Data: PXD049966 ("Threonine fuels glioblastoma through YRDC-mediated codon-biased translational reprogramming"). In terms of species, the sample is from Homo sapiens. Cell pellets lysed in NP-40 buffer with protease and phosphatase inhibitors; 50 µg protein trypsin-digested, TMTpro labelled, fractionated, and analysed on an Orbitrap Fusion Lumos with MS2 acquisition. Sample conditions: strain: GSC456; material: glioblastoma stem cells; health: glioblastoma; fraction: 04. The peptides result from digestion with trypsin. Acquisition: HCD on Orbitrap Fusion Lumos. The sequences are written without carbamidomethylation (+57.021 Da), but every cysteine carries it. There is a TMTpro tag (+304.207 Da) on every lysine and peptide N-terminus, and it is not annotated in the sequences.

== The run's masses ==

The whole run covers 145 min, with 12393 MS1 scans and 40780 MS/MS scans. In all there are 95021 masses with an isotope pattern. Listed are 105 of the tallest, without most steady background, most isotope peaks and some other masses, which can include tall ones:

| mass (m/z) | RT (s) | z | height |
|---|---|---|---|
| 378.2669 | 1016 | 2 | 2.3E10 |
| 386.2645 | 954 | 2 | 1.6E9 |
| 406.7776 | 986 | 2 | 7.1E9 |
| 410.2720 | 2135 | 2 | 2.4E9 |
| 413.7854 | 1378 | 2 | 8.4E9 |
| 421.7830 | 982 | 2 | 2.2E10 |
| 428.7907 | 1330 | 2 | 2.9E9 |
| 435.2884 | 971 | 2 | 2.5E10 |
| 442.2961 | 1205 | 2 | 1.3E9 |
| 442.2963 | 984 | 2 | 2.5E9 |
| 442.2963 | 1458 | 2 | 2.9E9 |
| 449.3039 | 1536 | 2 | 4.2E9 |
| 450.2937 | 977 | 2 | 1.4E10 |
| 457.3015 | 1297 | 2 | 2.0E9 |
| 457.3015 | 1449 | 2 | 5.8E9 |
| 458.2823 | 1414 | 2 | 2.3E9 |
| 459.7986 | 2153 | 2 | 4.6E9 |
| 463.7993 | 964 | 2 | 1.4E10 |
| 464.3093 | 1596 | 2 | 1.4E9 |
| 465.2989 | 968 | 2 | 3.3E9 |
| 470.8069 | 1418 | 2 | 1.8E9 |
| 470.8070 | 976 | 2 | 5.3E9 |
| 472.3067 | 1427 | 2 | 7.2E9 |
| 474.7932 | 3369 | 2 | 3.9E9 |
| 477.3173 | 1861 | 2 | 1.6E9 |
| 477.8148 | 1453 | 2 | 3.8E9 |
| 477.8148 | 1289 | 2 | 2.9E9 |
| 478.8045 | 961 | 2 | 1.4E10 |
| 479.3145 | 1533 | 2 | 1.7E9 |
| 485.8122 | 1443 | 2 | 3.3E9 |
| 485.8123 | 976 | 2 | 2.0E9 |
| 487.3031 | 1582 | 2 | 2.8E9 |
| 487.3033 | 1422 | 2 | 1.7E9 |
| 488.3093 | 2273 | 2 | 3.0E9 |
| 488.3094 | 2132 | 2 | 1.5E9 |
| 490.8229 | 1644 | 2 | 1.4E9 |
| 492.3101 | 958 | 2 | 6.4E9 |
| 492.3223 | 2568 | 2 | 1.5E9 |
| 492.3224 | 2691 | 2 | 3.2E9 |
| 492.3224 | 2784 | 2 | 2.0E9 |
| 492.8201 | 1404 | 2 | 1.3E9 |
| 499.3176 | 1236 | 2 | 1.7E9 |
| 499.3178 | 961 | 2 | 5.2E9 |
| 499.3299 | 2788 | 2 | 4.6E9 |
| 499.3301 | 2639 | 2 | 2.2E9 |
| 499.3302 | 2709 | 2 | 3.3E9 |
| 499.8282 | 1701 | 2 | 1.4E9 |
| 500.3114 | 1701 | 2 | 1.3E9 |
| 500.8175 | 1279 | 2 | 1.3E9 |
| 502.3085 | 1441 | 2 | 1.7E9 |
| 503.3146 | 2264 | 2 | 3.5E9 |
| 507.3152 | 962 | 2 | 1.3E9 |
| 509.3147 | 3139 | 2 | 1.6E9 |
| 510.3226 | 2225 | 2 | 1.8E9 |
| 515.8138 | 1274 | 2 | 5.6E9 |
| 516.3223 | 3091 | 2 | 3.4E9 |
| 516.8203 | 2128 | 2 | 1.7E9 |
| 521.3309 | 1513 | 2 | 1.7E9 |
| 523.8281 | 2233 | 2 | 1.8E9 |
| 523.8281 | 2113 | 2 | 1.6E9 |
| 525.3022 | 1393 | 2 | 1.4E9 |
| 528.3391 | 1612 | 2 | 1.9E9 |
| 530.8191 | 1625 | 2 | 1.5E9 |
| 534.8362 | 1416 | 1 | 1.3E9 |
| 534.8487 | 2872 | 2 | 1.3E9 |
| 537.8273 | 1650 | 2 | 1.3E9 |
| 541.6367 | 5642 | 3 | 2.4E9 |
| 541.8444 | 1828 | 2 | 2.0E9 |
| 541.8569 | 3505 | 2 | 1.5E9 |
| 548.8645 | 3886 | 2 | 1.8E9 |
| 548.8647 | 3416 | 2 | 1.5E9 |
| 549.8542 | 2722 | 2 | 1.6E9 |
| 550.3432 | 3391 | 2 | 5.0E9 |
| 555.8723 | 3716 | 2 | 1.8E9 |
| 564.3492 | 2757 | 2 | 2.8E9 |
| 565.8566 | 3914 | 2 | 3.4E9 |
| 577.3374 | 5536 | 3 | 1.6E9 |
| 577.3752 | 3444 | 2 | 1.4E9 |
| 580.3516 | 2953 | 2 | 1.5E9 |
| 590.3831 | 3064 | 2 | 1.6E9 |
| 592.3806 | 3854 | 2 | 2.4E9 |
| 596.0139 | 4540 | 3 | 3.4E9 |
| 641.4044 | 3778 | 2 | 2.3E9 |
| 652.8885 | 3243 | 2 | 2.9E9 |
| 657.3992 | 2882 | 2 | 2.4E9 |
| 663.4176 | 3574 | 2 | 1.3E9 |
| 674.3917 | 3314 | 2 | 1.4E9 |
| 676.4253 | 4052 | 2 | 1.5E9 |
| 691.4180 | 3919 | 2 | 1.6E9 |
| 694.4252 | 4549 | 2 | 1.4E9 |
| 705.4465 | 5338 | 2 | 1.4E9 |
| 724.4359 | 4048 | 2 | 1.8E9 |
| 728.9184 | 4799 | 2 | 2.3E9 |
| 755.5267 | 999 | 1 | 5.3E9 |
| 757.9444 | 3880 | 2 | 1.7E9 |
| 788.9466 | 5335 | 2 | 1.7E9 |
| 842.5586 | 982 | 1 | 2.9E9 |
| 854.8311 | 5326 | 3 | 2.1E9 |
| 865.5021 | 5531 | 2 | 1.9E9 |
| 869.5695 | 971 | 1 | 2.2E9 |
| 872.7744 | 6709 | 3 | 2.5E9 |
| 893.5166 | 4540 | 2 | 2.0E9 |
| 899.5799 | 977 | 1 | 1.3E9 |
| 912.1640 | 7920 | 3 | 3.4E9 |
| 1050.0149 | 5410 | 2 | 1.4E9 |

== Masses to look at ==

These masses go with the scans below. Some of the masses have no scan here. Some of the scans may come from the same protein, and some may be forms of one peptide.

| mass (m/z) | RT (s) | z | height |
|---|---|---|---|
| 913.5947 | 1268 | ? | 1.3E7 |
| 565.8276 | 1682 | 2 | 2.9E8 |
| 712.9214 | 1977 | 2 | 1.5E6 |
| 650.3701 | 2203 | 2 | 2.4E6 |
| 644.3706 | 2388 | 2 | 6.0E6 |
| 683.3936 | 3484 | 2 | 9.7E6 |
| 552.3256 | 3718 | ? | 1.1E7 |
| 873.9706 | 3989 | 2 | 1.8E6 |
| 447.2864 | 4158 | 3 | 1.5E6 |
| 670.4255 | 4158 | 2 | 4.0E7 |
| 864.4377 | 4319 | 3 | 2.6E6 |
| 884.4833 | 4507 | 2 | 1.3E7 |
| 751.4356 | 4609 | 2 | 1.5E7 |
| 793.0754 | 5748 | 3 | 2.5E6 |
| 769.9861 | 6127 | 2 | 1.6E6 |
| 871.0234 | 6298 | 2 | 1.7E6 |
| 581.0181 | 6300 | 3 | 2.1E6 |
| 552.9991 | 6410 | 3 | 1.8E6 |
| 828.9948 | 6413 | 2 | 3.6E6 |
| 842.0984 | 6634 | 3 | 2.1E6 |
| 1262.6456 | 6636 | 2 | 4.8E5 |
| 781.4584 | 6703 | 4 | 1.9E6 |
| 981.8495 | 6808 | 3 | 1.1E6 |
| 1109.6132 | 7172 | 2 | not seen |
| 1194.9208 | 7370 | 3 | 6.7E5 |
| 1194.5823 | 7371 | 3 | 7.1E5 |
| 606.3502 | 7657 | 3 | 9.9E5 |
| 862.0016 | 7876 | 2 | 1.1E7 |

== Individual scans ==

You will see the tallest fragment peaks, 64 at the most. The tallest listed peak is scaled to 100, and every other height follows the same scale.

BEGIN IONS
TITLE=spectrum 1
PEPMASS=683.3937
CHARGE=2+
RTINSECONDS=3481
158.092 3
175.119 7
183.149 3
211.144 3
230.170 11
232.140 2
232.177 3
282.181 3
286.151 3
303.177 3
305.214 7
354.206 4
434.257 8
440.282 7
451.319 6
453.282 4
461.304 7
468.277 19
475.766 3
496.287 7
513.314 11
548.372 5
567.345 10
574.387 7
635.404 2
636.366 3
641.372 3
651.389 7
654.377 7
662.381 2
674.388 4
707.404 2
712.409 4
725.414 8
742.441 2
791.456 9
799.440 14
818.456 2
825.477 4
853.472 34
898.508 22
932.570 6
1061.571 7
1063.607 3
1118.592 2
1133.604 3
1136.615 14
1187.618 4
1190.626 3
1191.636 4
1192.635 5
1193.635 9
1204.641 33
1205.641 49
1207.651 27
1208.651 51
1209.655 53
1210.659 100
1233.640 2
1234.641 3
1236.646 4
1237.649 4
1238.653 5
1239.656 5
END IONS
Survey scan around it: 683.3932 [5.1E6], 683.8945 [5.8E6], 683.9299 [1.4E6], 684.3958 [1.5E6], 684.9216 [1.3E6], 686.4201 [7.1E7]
Assignment: YVSAQPLAGR
Match probability: 0.99
Protein: Gamma-tubulin complex component 2 (TUBGCP2, Q9BSJ2)
Identified fragments: {"175.119": "y1+", "232.140": "y2+", "303.177": "y3+", "513.314": "y5+", "641.372": "y6+", "712.409": "y7+", "799.440": "y8+", "898.508": "y9+", "468.277": "b1+", "567.345": "b2+", "654.377": "b3+", "725.414": "b4+", "853.472": "b5+", "1063.607": "b7+", "158.092": "y1-NH3+", "286.151": "y3-NH3+", "496.287": "y5-NH3+", "636.366": "b3-H2O+", "707.404": "b4-H2O+", "440.282": "a1+", "825.477": "a5+", "674.388": "precursor-H2O++", "282.181": "int. PLA", "305.214": "tag ion"}

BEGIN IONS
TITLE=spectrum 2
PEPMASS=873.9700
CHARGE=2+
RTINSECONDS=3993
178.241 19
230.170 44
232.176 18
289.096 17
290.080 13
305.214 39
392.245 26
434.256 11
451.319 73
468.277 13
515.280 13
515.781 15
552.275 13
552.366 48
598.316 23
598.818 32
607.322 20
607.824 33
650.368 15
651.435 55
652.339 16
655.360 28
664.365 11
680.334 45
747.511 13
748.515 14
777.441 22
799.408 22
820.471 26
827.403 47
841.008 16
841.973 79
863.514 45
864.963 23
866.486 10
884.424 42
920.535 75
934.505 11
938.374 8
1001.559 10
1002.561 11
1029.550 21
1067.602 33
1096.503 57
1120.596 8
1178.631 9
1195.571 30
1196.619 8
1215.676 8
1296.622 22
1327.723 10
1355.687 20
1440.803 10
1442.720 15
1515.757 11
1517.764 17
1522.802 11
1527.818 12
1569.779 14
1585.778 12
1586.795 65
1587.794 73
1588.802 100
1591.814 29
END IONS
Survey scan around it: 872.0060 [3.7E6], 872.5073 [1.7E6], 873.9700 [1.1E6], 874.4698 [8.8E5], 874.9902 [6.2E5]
Assignment: SCQFGPDVTK
Match probability: 0.99
Protein: Serine/threonine-protein phosphatase 5 (PPP5C, P53041)
Identified fragments: {"451.319": "y1+", "552.366": "y2+", "651.435": "y3+", "863.514": "y5+", "920.535": "y6+", "1067.602": "y7+", "1355.687": "y9+", "392.245": "b1+", "552.275": "b2+", "680.334": "b3+", "827.403": "b4+", "884.424": "b5+", "1096.503": "b7+", "1195.571": "b8+", "1296.622": "b9+", "1178.631": "y8-NH3+", "652.339": "a3+", "799.408": "a4+", "864.963": "precursor-H2O++", "305.214": "tag ion"}

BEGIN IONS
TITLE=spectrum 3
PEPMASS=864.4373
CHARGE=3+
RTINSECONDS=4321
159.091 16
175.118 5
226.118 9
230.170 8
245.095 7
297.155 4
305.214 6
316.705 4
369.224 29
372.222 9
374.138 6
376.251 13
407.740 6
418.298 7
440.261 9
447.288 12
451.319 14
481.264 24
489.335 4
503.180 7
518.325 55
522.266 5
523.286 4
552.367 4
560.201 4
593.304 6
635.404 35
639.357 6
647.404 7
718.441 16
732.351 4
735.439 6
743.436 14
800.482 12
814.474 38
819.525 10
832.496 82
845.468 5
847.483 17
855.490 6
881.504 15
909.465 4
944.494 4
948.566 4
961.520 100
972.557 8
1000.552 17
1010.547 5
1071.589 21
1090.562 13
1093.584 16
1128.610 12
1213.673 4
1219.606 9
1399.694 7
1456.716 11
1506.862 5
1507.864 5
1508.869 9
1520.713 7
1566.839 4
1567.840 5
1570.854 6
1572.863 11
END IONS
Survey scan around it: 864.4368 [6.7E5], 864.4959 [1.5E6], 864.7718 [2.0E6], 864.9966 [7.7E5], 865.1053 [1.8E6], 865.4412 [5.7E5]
Assignment: AAAPQAWAGPM[Oxidation]EEPPQAQAPPR
Match probability: 0.99
Protein: Drebrin (DBN1, Q16643)
Identified fragments: {"175.118": "y1+", "369.224": "y3+", "440.261": "y4+", "639.357": "y6+", "961.520": "y9+", "481.264": "y9++", "1090.562": "y10+", "1219.606": "y11+", "732.351": "y13++", "1520.713": "y14+", "376.251": "b1+", "447.288": "b2+", "518.325": "b3+", "743.436": "b5+", "814.474": "b6+", "1000.552": "b7+", "1071.589": "b8+", "1128.610": "b9+", "944.494": "y9-NH3+", "1399.694": "y13-CH4SO+", "1456.716": "y14-CH4SO+", "972.557": "a7+", "226.118": "int. PQ", "245.095": "int. PM[Oxidation]", "297.155": "int. APQ", "374.138": "int. PM[Oxidation]E", "503.180": "int. PM[Oxidation]EE", "522.266": "int. PPQAQ", "593.304": "int. PPQAQA", "159.091": "immonium W", "305.214": "tag ion"}

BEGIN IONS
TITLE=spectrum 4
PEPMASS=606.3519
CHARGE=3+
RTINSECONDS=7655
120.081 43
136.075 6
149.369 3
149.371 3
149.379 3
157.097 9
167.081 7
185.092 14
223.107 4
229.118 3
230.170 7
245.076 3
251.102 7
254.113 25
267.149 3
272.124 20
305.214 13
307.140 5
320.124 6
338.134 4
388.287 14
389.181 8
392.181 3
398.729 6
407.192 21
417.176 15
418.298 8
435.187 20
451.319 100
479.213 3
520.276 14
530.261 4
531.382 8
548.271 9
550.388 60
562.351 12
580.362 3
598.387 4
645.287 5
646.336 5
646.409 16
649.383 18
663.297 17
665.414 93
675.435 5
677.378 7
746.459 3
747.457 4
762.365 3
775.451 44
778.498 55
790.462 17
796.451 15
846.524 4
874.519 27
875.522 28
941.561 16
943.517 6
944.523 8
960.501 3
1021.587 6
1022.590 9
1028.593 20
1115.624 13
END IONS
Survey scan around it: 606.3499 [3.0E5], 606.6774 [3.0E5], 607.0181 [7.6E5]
Assignment: LLDEVFFS[Dehydrated]EK
Match probability: 0.60
Competing matches: LLDEVFFSE[Dehydrated]K, 0.30
Too few site-determining ions to place the modification firmly.
Protein: Proteasome subunit alpha type-4 (PSMA4, P25789)
Identified fragments for the leading candidate: {"451.319": "y1+", "580.362": "y2+", "649.383": "y3+", "796.451": "y4+", "398.729": "y4++", "943.517": "y5+", "418.298": "b1+", "531.382": "b2+", "646.409": "b3+", "775.451": "b4+", "874.519": "b5+", "1021.587": "b6+", "562.351": "y2-H2O+", "747.457": "a4+", "846.524": "a5+", "120.081": "immonium F", "305.214": "tag ion", "875.522": "b5+ iso1"}

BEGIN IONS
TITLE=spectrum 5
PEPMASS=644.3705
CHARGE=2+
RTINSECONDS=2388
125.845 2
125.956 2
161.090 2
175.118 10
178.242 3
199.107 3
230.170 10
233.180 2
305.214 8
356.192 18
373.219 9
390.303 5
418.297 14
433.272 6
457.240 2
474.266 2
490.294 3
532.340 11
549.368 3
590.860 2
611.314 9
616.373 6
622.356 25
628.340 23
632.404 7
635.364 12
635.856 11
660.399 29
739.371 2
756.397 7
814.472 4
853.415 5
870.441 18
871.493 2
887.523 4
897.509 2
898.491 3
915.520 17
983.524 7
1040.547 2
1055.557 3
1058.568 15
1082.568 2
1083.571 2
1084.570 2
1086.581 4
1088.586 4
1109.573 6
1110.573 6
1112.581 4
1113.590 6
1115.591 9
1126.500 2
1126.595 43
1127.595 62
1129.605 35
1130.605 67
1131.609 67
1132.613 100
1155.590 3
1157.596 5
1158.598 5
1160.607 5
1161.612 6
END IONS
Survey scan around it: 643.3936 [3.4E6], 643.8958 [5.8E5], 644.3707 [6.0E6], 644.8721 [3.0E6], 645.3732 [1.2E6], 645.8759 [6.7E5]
Assignment: LNQPGTPTR
Match probability: 0.99
Protein: Dual specificity mitogen-activated protein kinase kinase 2 (MAP2K2, P36507)
Identified fragments: {"175.118": "y1+", "373.219": "y3+", "474.266": "y4+", "628.340": "y6+", "756.397": "y7+", "870.441": "y8+", "418.297": "b1+", "532.340": "b2+", "660.399": "b3+", "814.472": "b5+", "915.520": "b6+", "356.192": "y3-NH3+", "457.240": "y4-NH3+", "611.314": "y6-NH3+", "739.371": "y7-NH3+", "853.415": "y8-NH3+", "897.509": "b6-H2O+", "898.491": "b6-NH3+", "390.303": "a1+", "632.404": "a3+", "887.523": "a6+", "635.364": "precursor-H2O++", "635.856": "precursor-NH3++", "305.214": "tag ion"}

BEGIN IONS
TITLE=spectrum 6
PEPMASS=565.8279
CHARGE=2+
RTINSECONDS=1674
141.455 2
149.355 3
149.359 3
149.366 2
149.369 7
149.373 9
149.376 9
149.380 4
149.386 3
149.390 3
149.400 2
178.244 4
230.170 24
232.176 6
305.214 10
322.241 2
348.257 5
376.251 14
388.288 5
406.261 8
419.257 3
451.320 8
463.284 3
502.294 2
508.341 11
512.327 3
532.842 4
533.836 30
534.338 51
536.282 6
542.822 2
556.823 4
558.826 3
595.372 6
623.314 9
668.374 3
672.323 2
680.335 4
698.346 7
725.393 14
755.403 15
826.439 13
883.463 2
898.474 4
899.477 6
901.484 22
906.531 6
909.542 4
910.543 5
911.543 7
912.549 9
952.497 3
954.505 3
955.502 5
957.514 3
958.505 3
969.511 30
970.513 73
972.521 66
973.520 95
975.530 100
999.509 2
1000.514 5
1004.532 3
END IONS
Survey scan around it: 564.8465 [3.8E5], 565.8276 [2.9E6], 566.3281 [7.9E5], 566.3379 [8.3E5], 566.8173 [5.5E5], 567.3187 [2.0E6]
Assignment: unidentified

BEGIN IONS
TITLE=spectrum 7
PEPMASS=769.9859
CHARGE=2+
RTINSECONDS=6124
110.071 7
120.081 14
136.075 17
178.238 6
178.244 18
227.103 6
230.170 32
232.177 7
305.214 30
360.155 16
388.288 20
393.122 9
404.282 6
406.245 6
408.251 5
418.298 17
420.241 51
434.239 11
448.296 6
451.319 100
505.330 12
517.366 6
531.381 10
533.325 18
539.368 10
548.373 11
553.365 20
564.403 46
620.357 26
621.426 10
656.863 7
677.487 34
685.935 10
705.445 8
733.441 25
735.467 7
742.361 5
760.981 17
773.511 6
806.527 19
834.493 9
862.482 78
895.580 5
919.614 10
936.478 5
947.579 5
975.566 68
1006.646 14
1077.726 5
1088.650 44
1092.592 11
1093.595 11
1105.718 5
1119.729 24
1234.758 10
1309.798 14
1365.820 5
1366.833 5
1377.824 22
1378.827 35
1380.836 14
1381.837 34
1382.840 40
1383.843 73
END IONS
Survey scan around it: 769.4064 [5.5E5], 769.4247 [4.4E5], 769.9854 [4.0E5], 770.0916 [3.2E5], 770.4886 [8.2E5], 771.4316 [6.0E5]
Assignment: DLSLEIIK
Match probability: 0.99
Protein: AT-rich interactive domain-containing protein 4A (ARID4A, P29374)
Identified fragments: {"451.319": "y1+", "564.403": "y2+", "677.487": "y3+", "806.527": "y4+", "919.614": "y5+", "1006.646": "y6+", "1119.729": "y7+", "420.241": "b1+", "533.325": "b2+", "620.357": "b3+", "733.441": "b4+", "862.482": "b5+", "975.566": "b6+", "1088.650": "b7+", "505.330": "a2+", "705.445": "a4+", "834.493": "a5+", "947.579": "a6+", "760.981": "precursor-H2O++", "305.214": "tag ion"}

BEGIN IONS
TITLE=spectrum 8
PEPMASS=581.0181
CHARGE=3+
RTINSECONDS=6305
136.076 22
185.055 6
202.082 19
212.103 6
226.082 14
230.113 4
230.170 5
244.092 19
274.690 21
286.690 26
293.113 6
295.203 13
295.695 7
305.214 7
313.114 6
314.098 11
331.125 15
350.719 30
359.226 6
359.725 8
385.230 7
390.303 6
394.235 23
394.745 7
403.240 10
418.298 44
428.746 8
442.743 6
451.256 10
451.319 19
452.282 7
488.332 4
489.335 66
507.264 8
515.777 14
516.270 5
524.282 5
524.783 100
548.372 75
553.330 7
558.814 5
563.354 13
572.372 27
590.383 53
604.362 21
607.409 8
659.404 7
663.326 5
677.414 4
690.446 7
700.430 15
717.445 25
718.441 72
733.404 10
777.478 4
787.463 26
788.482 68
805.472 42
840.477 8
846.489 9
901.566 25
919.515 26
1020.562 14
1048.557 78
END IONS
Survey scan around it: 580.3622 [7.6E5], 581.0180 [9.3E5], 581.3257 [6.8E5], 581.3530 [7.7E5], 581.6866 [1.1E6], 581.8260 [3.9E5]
Assignment: LADLAIYEPK
Match probability: 0.99
Protein: Large ribosomal subunit protein bL20m (MRPL20, Q9BYC9)
Identified fragments: {"451.319": "y1+", "548.372": "y2+", "274.690": "y2++", "677.414": "y3+", "840.477": "y4+", "418.298": "b1+", "489.335": "b2+", "604.362": "b3+", "717.445": "b4+", "788.482": "b5+", "901.566": "b6+", "659.404": "y3-H2O+", "390.303": "a1+", "136.076": "immonium Y", "305.214": "tag ion"}

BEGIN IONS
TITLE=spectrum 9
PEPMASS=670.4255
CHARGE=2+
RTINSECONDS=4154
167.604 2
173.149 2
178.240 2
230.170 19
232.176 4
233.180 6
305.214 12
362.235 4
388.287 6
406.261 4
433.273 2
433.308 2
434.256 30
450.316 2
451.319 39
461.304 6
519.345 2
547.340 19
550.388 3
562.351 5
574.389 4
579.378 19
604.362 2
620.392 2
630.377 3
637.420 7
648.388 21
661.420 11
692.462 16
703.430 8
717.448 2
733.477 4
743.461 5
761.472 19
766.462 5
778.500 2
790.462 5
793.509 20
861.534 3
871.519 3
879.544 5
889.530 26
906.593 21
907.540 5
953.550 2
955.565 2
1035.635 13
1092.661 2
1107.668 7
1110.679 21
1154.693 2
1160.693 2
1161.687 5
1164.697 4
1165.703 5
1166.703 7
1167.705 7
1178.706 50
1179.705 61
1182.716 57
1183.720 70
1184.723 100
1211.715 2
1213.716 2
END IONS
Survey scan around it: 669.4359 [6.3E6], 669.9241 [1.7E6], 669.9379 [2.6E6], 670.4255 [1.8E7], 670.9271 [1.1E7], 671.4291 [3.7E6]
Assignment: GVLESVK
Match probability: 0.99
Protein: Rho GTPase-activating protein 5 (ARHGAP5, Q13017)
Identified fragments: {"451.319": "y1+", "550.388": "y2+", "637.420": "y3+", "766.462": "y4+", "879.544": "y5+", "362.235": "b1+", "461.304": "b2+", "574.389": "b3+", "703.430": "b4+", "790.462": "b5+", "889.530": "b6+", "620.392": "y3-NH3+", "861.534": "y5-H2O+", "871.519": "b6-H2O+", "433.308": "a2+", "661.420": "precursor-H2O++", "305.214": "tag ion"}

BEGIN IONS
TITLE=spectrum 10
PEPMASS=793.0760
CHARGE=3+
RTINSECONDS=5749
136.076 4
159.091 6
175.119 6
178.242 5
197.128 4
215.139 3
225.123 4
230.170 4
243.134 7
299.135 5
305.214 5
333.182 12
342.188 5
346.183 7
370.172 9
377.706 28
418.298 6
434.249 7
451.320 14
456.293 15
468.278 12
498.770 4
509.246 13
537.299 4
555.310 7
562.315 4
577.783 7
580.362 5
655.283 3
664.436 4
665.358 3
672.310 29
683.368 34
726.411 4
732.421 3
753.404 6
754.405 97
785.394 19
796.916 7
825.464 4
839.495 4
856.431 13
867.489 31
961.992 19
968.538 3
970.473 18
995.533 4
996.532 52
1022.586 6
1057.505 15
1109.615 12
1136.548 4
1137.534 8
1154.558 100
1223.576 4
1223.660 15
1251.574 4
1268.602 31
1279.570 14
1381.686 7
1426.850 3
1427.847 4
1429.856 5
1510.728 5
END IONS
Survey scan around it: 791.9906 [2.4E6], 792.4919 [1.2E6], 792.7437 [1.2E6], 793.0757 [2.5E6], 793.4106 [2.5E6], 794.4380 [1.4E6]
Assignment: YSQAIELNPSNAIYYGNR
Match probability: 0.99
Protein: Serine/threonine-protein phosphatase 5 (PPP5C, P53041)
Identified fragments: {"175.119": "y1+", "346.183": "y3+", "509.246": "y4+", "672.310": "y5+", "785.394": "y6+", "856.431": "y7+", "970.473": "y8+", "1057.505": "y9+", "1154.558": "y10+", "577.783": "y10++", "1268.602": "y11+", "1381.686": "y12+", "1510.728": "y13+", "468.278": "b1+", "555.310": "b2+", "683.368": "b3+", "754.405": "b4+", "867.489": "b5+", "996.532": "b6+", "1109.615": "b7+", "1223.660": "b8+", "655.283": "y5-NH3+", "1136.548": "y10-H2O+", "1137.534": "y10-NH3+", "1251.574": "y11-NH3+", "537.299": "b2-H2O+", "665.358": "b3-H2O+", "726.411": "a4+", "839.495": "a5+", "968.538": "a6+", "215.139": "int. IE-CO", "225.123": "int. IE-H2O", "243.134": "int. IE", "299.135": "int. NPS", "370.172": "int. PSNA", "136.076": "immonium Y", "305.214": "tag ion"}

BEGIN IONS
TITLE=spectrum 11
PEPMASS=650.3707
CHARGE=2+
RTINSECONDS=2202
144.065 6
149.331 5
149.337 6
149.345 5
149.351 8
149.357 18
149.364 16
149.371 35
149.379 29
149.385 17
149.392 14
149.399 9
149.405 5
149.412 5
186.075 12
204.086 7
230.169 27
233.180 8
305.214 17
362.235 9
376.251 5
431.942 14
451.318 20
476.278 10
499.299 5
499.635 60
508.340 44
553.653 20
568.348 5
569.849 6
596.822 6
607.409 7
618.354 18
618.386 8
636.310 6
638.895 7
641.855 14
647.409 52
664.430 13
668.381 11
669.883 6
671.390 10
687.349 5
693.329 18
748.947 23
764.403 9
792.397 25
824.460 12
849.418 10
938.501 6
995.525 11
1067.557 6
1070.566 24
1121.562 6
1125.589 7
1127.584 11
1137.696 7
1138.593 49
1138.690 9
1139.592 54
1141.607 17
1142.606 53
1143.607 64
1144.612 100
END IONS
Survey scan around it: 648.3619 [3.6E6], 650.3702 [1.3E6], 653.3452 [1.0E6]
Assignment: GNCGVGK
Match probability: 0.99
Protein: Rho GTPase-activating protein 5 (ARHGAP5, Q13017)
Identified fragments: {"451.318": "y1+", "508.340": "y2+", "607.409": "y3+", "664.430": "y4+", "824.460": "y5+", "938.501": "y6+", "362.235": "b1+", "476.278": "b2+", "636.310": "b3+", "693.329": "b4+", "792.397": "b5+", "849.418": "b6+", "647.409": "y4-NH3+", "764.403": "a5+", "641.855": "precursor-NH3++", "305.214": "tag ion"}

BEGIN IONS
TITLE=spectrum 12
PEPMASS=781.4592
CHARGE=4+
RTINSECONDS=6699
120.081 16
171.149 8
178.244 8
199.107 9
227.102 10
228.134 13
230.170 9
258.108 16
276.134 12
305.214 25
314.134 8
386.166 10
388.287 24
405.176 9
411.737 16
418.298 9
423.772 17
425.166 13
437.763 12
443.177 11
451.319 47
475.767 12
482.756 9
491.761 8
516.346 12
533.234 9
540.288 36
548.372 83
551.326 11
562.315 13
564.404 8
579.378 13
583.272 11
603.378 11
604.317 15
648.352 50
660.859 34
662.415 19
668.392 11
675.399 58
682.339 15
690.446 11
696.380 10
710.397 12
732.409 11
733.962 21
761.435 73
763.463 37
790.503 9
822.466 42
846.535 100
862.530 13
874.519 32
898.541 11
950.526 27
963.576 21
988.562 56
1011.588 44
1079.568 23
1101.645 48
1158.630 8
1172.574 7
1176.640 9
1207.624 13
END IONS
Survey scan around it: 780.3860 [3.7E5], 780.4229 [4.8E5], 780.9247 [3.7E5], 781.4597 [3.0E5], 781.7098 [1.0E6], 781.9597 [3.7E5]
Assignment: EVDILNLPESELSTKPGLQK
Match probability: 0.99
Protein: AT-rich interactive domain-containing protein 4A (ARID4A, P29374)
Identified fragments: {"451.319": "y1+", "579.378": "y2+", "846.535": "y5+", "423.772": "y5++", "690.446": "y7++", "733.962": "y8++", "790.503": "y9++", "898.541": "y11++", "1011.588": "y13++", "648.352": "b3+", "761.435": "b4+", "874.519": "b5+", "988.562": "b6+", "1101.645": "b7+", "314.134": "int. PES", "443.177": "int. PESE", "305.214": "tag ion"}

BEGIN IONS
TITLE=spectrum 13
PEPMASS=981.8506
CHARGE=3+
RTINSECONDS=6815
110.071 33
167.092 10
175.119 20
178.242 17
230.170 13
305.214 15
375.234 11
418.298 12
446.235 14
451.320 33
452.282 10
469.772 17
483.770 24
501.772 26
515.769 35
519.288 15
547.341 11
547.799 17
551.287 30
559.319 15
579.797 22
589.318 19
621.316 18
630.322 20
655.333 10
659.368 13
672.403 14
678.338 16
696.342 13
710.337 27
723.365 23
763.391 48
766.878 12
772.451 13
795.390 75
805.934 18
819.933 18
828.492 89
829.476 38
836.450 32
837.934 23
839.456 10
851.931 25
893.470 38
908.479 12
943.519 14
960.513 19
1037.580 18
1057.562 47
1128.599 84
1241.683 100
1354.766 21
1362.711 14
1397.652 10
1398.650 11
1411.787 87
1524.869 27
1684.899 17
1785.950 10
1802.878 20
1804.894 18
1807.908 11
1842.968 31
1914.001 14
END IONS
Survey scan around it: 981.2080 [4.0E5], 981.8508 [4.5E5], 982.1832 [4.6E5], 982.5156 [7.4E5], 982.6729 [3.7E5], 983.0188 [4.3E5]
Assignment: AM[Oxidation]EAIGHAGTCLGILANDGVLLAAER
Match probability: 0.99
Protein: Proteasome subunit alpha type-4 (PSMA4, P25789)
Identified fragments: {"175.119": "y1+", "446.235": "y4+", "559.319": "y5+", "672.403": "y6+", "828.492": "y8+", "943.519": "y9+", "1057.562": "y10+", "1128.599": "y11+", "1241.683": "y12+", "1354.766": "y13+", "1411.787": "y14+", "1524.869": "y15+", "1684.899": "y16+", "1785.950": "y17+", "1842.968": "y18+", "1914.001": "y19+", "723.365": "b4+", "836.450": "b5+", "893.470": "b6+", "515.769": "b7++", "551.287": "b8++", "579.797": "b9++", "630.322": "b10++", "710.337": "b11++", "766.878": "b12++", "795.390": "b13++", "851.931": "b14++", "908.479": "b15++", "659.368": "b4-CH4SO+", "772.451": "b5-CH4SO+", "829.476": "b6-CH4SO+", "621.316": "b10-H2O++", "960.513": "precursor-CH4SO+++", "110.071": "immonium H", "305.214": "tag ion"}

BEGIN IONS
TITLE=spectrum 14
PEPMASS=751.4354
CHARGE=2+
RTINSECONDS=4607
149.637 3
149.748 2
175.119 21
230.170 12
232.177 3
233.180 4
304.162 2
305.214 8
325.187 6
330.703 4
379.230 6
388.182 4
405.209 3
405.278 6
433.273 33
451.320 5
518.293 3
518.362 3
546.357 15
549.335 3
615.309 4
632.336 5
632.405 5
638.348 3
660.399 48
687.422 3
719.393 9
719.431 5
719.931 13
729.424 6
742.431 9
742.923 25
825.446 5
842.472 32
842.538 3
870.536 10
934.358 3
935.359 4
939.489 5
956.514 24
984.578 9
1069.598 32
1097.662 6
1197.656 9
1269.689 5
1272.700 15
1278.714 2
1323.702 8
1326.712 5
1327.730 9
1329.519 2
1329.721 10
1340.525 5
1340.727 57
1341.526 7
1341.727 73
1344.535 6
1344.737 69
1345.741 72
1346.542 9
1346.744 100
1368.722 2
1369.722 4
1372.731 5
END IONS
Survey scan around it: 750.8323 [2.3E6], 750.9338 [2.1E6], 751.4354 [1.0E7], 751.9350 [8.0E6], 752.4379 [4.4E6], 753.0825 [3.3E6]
Assignment: QLNPINLTER
Match probability: 0.99
Protein: RNA 3'-terminal phosphate cyclase (RTCA, O00442)
Identified fragments: {"175.119": "y1+", "304.162": "y2+", "405.209": "y3+", "518.293": "y4+", "632.336": "y5+", "842.472": "y7+", "956.514": "y8+", "1069.598": "y9+", "433.273": "b1+", "546.357": "b2+", "660.399": "b3+", "870.536": "b5+", "984.578": "b6+", "1097.662": "b7+", "388.182": "y3-NH3+", "615.309": "y5-NH3+", "825.446": "y7-NH3+", "939.489": "y8-NH3+", "405.278": "a1+", "518.362": "a2+", "632.405": "a3+", "842.538": "a5+", "742.431": "precursor-H2O++", "742.923": "precursor-NH3++", "325.187": "int. LNP", "305.214": "tag ion"}

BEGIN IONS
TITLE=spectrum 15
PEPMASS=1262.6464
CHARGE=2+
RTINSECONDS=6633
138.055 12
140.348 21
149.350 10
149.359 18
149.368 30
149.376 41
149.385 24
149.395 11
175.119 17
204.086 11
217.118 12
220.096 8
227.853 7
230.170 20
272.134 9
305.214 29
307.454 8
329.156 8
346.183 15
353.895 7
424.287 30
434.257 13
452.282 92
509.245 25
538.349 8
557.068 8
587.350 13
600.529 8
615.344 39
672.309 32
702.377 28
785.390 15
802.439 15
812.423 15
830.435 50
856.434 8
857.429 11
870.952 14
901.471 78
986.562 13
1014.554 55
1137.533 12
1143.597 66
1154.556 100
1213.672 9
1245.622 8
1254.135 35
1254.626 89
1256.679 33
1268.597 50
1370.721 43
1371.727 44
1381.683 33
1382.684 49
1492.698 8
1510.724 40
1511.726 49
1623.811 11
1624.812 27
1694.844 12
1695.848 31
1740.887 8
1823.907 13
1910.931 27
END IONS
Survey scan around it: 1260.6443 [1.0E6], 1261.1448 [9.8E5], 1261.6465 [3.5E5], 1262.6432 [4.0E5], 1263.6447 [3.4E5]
Against scan 10, the neutral mass is about 147.07 Da heavier. Shared peaks include that scan's y4+, y5+, y6+, y7+, y10+, y11+, y12+ and y13+. Shifted by that mass: that scan's b1+ to 615.344 (b2+ here), b2+ to 702.377 (b3+ here), b3+ to 830.435 (b4+ here), b4+ to 901.471 (b5+ here), b5+ to 1014.554 (b6+ here).
Assignment: FYSQAIELNPSNAIYYGNR
Match probability: 0.99
Protein: Serine/threonine-protein phosphatase 5 (PPP5C, P53041)
Identified fragments: {"175.119": "y1+", "346.183": "y3+", "509.245": "y4+", "672.309": "y5+", "785.390": "y6+", "856.434": "y7+", "1154.556": "y10+", "1268.597": "y11+", "1381.683": "y12+", "1510.724": "y13+", "1623.811": "y14+", "1694.844": "y15+", "452.282": "b1+", "615.344": "b2+", "702.377": "b3+", "830.435": "b4+", "901.471": "b5+", "1014.554": "b6+", "1143.597": "b7+", "1256.679": "b8+", "1370.721": "b9+", "272.134": "y2-NH3+", "329.156": "y3-NH3+", "1137.533": "y10-NH3+", "424.287": "a1+", "587.350": "a2+", "802.439": "a4+", "986.562": "a6+", "1254.135": "precursor-NH3++", "305.214": "tag ion", "1254.626": "precursor-NH3++ iso1", "1371.727": "b9+ iso1", "1382.684": "y12+ iso1", "1511.726": "y13+ iso1"}

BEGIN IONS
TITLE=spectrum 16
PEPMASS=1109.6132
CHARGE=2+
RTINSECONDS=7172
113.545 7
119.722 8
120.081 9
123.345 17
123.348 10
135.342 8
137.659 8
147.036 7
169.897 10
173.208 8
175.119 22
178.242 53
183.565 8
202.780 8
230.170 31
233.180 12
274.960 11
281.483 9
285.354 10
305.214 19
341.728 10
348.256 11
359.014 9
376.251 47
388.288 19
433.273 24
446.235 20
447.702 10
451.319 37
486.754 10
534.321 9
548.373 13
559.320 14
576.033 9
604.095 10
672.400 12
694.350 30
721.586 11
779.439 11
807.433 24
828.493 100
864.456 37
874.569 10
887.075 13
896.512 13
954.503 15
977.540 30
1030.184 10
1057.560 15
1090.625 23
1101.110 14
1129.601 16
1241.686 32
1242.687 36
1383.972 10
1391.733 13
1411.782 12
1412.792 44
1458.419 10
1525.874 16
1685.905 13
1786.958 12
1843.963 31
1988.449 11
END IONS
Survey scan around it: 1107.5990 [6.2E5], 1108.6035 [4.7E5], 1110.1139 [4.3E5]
Against scan 13, this peptide measures about 725.32 Da lighter. Recurring here: that scan's y1+, y4+, y5+, y6+, y8+, y10+, y12+ and y14+.
Assignment: AGTCLGILANDGVLLAAER
Match probability: 0.99
Protein: Proteasome subunit alpha type-4 (PSMA4, P25789)
Identified fragments: {"175.119": "y1+", "446.235": "y4+", "559.320": "y5+", "672.400": "y6+", "828.493": "y8+", "1057.560": "y10+", "1241.686": "y12+", "1411.782": "y14+", "376.251": "b1+", "433.273": "b2+", "534.321": "b3+", "694.350": "b4+", "807.433": "b5+", "864.456": "b6+", "977.540": "b7+", "1090.625": "b8+", "348.256": "a1+", "779.439": "a5+", "305.214": "tag ion", "1242.687": "y12+ iso1"}

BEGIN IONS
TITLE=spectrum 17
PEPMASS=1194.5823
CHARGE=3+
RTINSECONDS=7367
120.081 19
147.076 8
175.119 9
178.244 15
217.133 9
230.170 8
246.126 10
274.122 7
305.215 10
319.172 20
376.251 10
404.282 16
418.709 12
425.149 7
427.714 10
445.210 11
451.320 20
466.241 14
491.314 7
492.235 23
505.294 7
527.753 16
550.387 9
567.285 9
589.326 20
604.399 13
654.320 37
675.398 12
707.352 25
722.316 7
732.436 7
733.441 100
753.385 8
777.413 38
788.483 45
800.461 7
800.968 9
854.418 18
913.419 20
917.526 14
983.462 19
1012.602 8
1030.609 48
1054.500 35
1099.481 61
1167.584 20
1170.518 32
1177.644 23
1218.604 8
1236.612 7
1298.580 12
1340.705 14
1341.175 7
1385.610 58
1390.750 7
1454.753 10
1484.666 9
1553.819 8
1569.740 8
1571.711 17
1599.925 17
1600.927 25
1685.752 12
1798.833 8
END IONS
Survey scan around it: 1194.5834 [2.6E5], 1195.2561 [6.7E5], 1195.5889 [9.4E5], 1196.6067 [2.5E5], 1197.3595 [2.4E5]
Assignment: VSLEPSIM[Oxidation]YNVTELNSVSQAGECVSTFGSR
Match probability: 0.99
Protein: Trafficking protein particle complex subunit 13 (TRAPPC13, A5PLN9)
Identified fragments: {"175.119": "y1+", "319.172": "y3+", "466.241": "y4+", "567.285": "y5+", "654.320": "y6+", "753.385": "y7+", "913.419": "y8+", "1099.481": "y10+", "1170.518": "y11+", "1298.580": "y12+", "1385.610": "y13+", "1484.666": "y14+", "1571.711": "y15+", "1685.752": "y16+", "1798.833": "y17+", "404.282": "b1+", "491.314": "b2+", "604.399": "b3+", "733.441": "b4+", "917.526": "b6+", "1030.609": "b7+", "1177.644": "b8+", "1340.705": "b9+", "1454.753": "b10+", "1553.819": "b11+", "1012.602": "b7-H2O+", "1390.750": "b10-CH4SO+", "425.149": "int. M[Oxidation]YN", "445.210": "int. PSIM[Oxidation]", "722.316": "int. PSIM[Oxidation]YN", "120.081": "immonium F", "305.215": "tag ion"}

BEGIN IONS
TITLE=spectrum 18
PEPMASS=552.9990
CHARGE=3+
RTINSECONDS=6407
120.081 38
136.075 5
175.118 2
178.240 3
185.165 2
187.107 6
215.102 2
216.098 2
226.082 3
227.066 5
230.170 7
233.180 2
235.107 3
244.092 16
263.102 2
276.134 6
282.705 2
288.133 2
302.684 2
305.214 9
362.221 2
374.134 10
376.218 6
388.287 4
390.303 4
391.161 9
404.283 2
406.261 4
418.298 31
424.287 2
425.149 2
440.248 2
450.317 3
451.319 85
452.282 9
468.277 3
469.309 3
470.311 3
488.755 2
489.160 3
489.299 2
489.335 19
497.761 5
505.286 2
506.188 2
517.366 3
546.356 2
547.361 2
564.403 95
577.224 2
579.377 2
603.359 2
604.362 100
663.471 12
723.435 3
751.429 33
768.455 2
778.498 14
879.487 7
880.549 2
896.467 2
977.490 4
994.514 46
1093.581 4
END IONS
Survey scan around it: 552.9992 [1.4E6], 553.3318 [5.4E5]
Assignment: IADFQDVLK
Match probability: 0.99
Protein: TBC1 domain family member 13 (TBC1D13, Q9NVG8)
Identified fragments: {"451.319": "y1+", "564.403": "y2+", "282.705": "y2++", "663.471": "y3+", "778.498": "y4+", "418.298": "b1+", "489.335": "b2+", "604.362": "b3+", "751.429": "b4+", "879.487": "b5+", "994.514": "b6+", "1093.581": "b7+", "977.490": "b6-NH3+", "390.303": "a1+", "723.435": "a4+", "187.107": "int. DV-CO", "215.102": "int. DV", "216.098": "int. QD-CO", "235.107": "int. DF-CO", "244.092": "int. QD", "263.102": "int. DF", "276.134": "int. FQ", "391.161": "int. DFQ", "506.188": "int. DFQD", "120.081": "immonium F", "305.214": "tag ion"}

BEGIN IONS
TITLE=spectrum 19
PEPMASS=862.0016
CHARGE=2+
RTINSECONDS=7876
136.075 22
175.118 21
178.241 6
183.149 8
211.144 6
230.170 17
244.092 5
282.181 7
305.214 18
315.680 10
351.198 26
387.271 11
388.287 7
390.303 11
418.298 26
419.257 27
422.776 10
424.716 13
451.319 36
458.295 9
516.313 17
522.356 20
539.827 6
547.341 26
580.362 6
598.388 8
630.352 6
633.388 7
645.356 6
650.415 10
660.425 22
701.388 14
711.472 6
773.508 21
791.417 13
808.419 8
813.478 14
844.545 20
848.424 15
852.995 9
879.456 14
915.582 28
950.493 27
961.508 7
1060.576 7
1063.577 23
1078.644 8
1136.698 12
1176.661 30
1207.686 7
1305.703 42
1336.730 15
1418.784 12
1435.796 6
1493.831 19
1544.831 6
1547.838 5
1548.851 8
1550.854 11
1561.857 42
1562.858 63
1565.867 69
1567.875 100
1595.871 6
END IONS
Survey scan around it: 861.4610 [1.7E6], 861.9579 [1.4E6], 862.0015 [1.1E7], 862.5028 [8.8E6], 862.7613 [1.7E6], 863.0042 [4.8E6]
Assignment: LELLAAYEEVIR
Match probability: 0.99
Protein: Drebrin (DBN1, Q16643)
Identified fragments: {"175.118": "y1+", "387.271": "y3+", "516.313": "y4+", "645.356": "y5+", "808.419": "y6+", "879.456": "y7+", "950.493": "y8+", "1063.577": "y9+", "1176.661": "y10+", "1305.703": "y11+", "418.298": "b1+", "547.341": "b2+", "660.425": "b3+", "773.508": "b4+", "844.545": "b5+", "915.582": "b6+", "1078.644": "b7+", "1207.686": "b8+", "1336.730": "b9+", "1435.796": "b10+", "390.303": "a1+", "852.995": "precursor-H2O++", "136.075": "immonium Y", "305.214": "tag ion"}

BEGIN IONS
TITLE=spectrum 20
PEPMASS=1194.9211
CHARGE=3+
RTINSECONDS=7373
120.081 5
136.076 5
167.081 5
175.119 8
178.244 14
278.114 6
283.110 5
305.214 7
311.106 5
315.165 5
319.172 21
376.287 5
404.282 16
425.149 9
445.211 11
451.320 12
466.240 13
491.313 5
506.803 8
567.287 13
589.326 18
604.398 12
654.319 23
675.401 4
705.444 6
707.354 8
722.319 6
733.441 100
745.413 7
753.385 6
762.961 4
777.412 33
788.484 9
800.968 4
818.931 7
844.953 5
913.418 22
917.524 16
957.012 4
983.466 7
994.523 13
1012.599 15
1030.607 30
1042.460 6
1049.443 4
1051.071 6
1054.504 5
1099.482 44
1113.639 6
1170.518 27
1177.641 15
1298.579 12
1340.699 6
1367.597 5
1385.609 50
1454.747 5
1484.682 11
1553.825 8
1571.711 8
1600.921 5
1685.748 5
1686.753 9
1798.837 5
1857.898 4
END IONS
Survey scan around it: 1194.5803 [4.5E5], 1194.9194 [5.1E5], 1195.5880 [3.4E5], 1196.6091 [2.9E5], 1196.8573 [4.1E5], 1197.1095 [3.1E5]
Assignment: VSLEPSIM[Oxidation]YNVTELNSVSQAGECVSTFGSR at M+1
Match probability: 0.99
Protein: Trafficking protein particle complex subunit 13 (TRAPPC13, A5PLN9)
Identified fragments: {"175.119": "y1+", "319.172": "y3+", "466.240": "y4+", "567.287": "y5+", "654.319": "y6+", "753.385": "y7+", "913.418": "y8+", "1042.460": "y9+", "1099.482": "y10+", "1170.518": "y11+", "1298.579": "y12+", "1385.609": "y13+", "1484.682": "y14+", "1571.711": "y15+", "1685.748": "y16+", "1798.837": "y17+", "404.282": "b1+", "491.313": "b2+", "604.398": "b3+", "733.441": "b4+", "917.524": "b6+", "1030.607": "b7+", "1177.641": "b8+", "1340.699": "b9+", "1454.747": "b10+", "1553.825": "b11+", "1367.597": "y13-H2O+", "1012.599": "b7-H2O+", "1113.639": "b8-CH4SO+", "376.287": "a1+", "705.444": "a4+", "278.114": "int. YN", "283.110": "int. M[Oxidation]Y-CO", "311.106": "int. M[Oxidation]Y", "315.165": "int. NVT", "425.149": "int. M[Oxidation]YN", "445.211": "int. PSIM[Oxidation]", "722.319": "int. PSIM[Oxidation]YN", "120.081": "immonium F", "136.076": "immonium Y", "305.214": "tag ion", "1686.753": "y16+ iso1"}

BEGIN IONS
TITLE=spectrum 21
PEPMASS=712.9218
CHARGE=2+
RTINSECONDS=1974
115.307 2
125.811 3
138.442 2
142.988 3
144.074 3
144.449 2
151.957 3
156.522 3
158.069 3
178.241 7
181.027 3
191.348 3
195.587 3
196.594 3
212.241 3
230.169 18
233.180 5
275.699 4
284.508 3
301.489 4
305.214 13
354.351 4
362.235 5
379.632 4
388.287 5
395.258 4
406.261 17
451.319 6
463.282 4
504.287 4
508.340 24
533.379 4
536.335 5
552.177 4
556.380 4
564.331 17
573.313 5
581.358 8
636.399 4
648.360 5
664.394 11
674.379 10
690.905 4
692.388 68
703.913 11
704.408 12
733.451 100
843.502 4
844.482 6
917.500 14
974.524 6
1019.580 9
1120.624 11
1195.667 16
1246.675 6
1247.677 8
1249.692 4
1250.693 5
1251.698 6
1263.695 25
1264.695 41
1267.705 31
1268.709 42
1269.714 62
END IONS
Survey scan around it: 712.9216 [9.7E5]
Assignment: TGTQPQGK
Match probability: 0.99
Protein: Probable E3 ubiquitin-protein ligase DTX2 (DTX2, Q86UW9)
Identified fragments: {"451.319": "y1+", "508.340": "y2+", "636.399": "y3+", "733.451": "y4+", "1019.580": "y7+", "406.261": "b1+", "463.282": "b2+", "564.331": "b3+", "692.388": "b4+", "917.500": "b6+", "974.524": "b7+", "844.482": "y5-NH3+", "674.379": "b4-H2O+", "536.335": "a3+", "664.394": "a4+", "703.913": "precursor-H2O++", "704.408": "precursor-NH3++", "305.214": "tag ion"}

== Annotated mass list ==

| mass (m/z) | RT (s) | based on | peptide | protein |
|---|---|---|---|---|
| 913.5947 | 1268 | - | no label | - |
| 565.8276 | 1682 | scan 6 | no label | - |
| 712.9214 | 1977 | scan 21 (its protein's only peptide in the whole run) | TGTQPQGK | DTX2 (rests on one peptide) |
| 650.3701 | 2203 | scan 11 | GNCGVGK | ARHGAP5 |
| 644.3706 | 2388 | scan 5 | LNQPGTPTR | MAP2K2 |
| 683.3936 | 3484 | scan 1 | YVSAQPLAGR | TUBGCP2 |
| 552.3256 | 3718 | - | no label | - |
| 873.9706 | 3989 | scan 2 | SCQFGPDVTK | PPP5C |
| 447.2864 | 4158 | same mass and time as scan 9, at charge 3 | GVLESVK | ARHGAP5 |
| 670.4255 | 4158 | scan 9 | GVLESVK | ARHGAP5 |
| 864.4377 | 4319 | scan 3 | AAAPQAWAGPM[Oxidation]EEPPQAQAPPR | DBN1 |
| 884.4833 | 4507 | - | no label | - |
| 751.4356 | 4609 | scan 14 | QLNPINLTER | RTCA |
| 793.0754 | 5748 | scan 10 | YSQAIELNPSNAIYYGNR | PPP5C |
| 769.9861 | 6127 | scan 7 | DLSLEIIK | ARID4A |
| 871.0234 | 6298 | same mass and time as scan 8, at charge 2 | LADLAIYEPK | MRPL20 |
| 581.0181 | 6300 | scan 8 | LADLAIYEPK | MRPL20 |
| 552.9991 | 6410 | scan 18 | IADFQDVLK | TBC1D13 |
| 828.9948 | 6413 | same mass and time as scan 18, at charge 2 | IADFQDVLK | TBC1D13 |
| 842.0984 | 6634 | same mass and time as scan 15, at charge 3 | FYSQAIELNPSNAIYYGNR | PPP5C |
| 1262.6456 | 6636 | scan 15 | FYSQAIELNPSNAIYYGNR | PPP5C |
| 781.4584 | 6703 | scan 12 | EVDILNLPESELSTKPGLQK | ARID4A |
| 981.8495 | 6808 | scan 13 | AM[Oxidation]EAIGHAGTCLGILANDGVLLAAER | PSMA4 |
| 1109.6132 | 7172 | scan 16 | AGTCLGILANDGVLLAAER | PSMA4 |
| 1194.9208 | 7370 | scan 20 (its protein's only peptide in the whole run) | VSLEPSIM[Oxidation]YNVTELNSVSQAGECVSTFGSR at M+1 | TRAPPC13 (rests on one peptide) |
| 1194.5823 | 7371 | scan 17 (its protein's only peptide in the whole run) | VSLEPSIM[Oxidation]YNVTELNSVSQAGECVSTFGSR | TRAPPC13 (rests on one peptide) |
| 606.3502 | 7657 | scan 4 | LLDEVFFS[Dehydrated]EK (site uncertain) | PSMA4 |
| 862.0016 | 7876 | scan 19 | LELLAAYEEVIR | DBN1 |

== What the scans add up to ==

- Scans 2, 10 and 15: 3 peptides of Serine/threonine-protein phosphatase 5 (PPP5C, P53041). These scans cover residues 50-68 and 403-412 of its 499 residues.
- Scans 3 and 19: 2 peptides of Drebrin (DBN1, Q16643). These scans cover residues 11-22 and 391-412 of its 649 residues.
- Scans 4, 13 and 16: 3 peptides of Proteasome subunit alpha type-4 (PSMA4, P25789). These scans cover residues 24-49 and 55-64 of its 261 residues.
- Scans 7 and 12: 2 peptides of AT-rich interactive domain-containing protein 4A (ARID4A, P29374). These scans cover residues 231-250 and 801-808 of its 1257 residues.
- Scans 9 and 11: 2 peptides of Rho GTPase-activating protein 5 (ARHGAP5, Q13017). These scans cover residues 28-34 and 752-758 of its 1502 residues.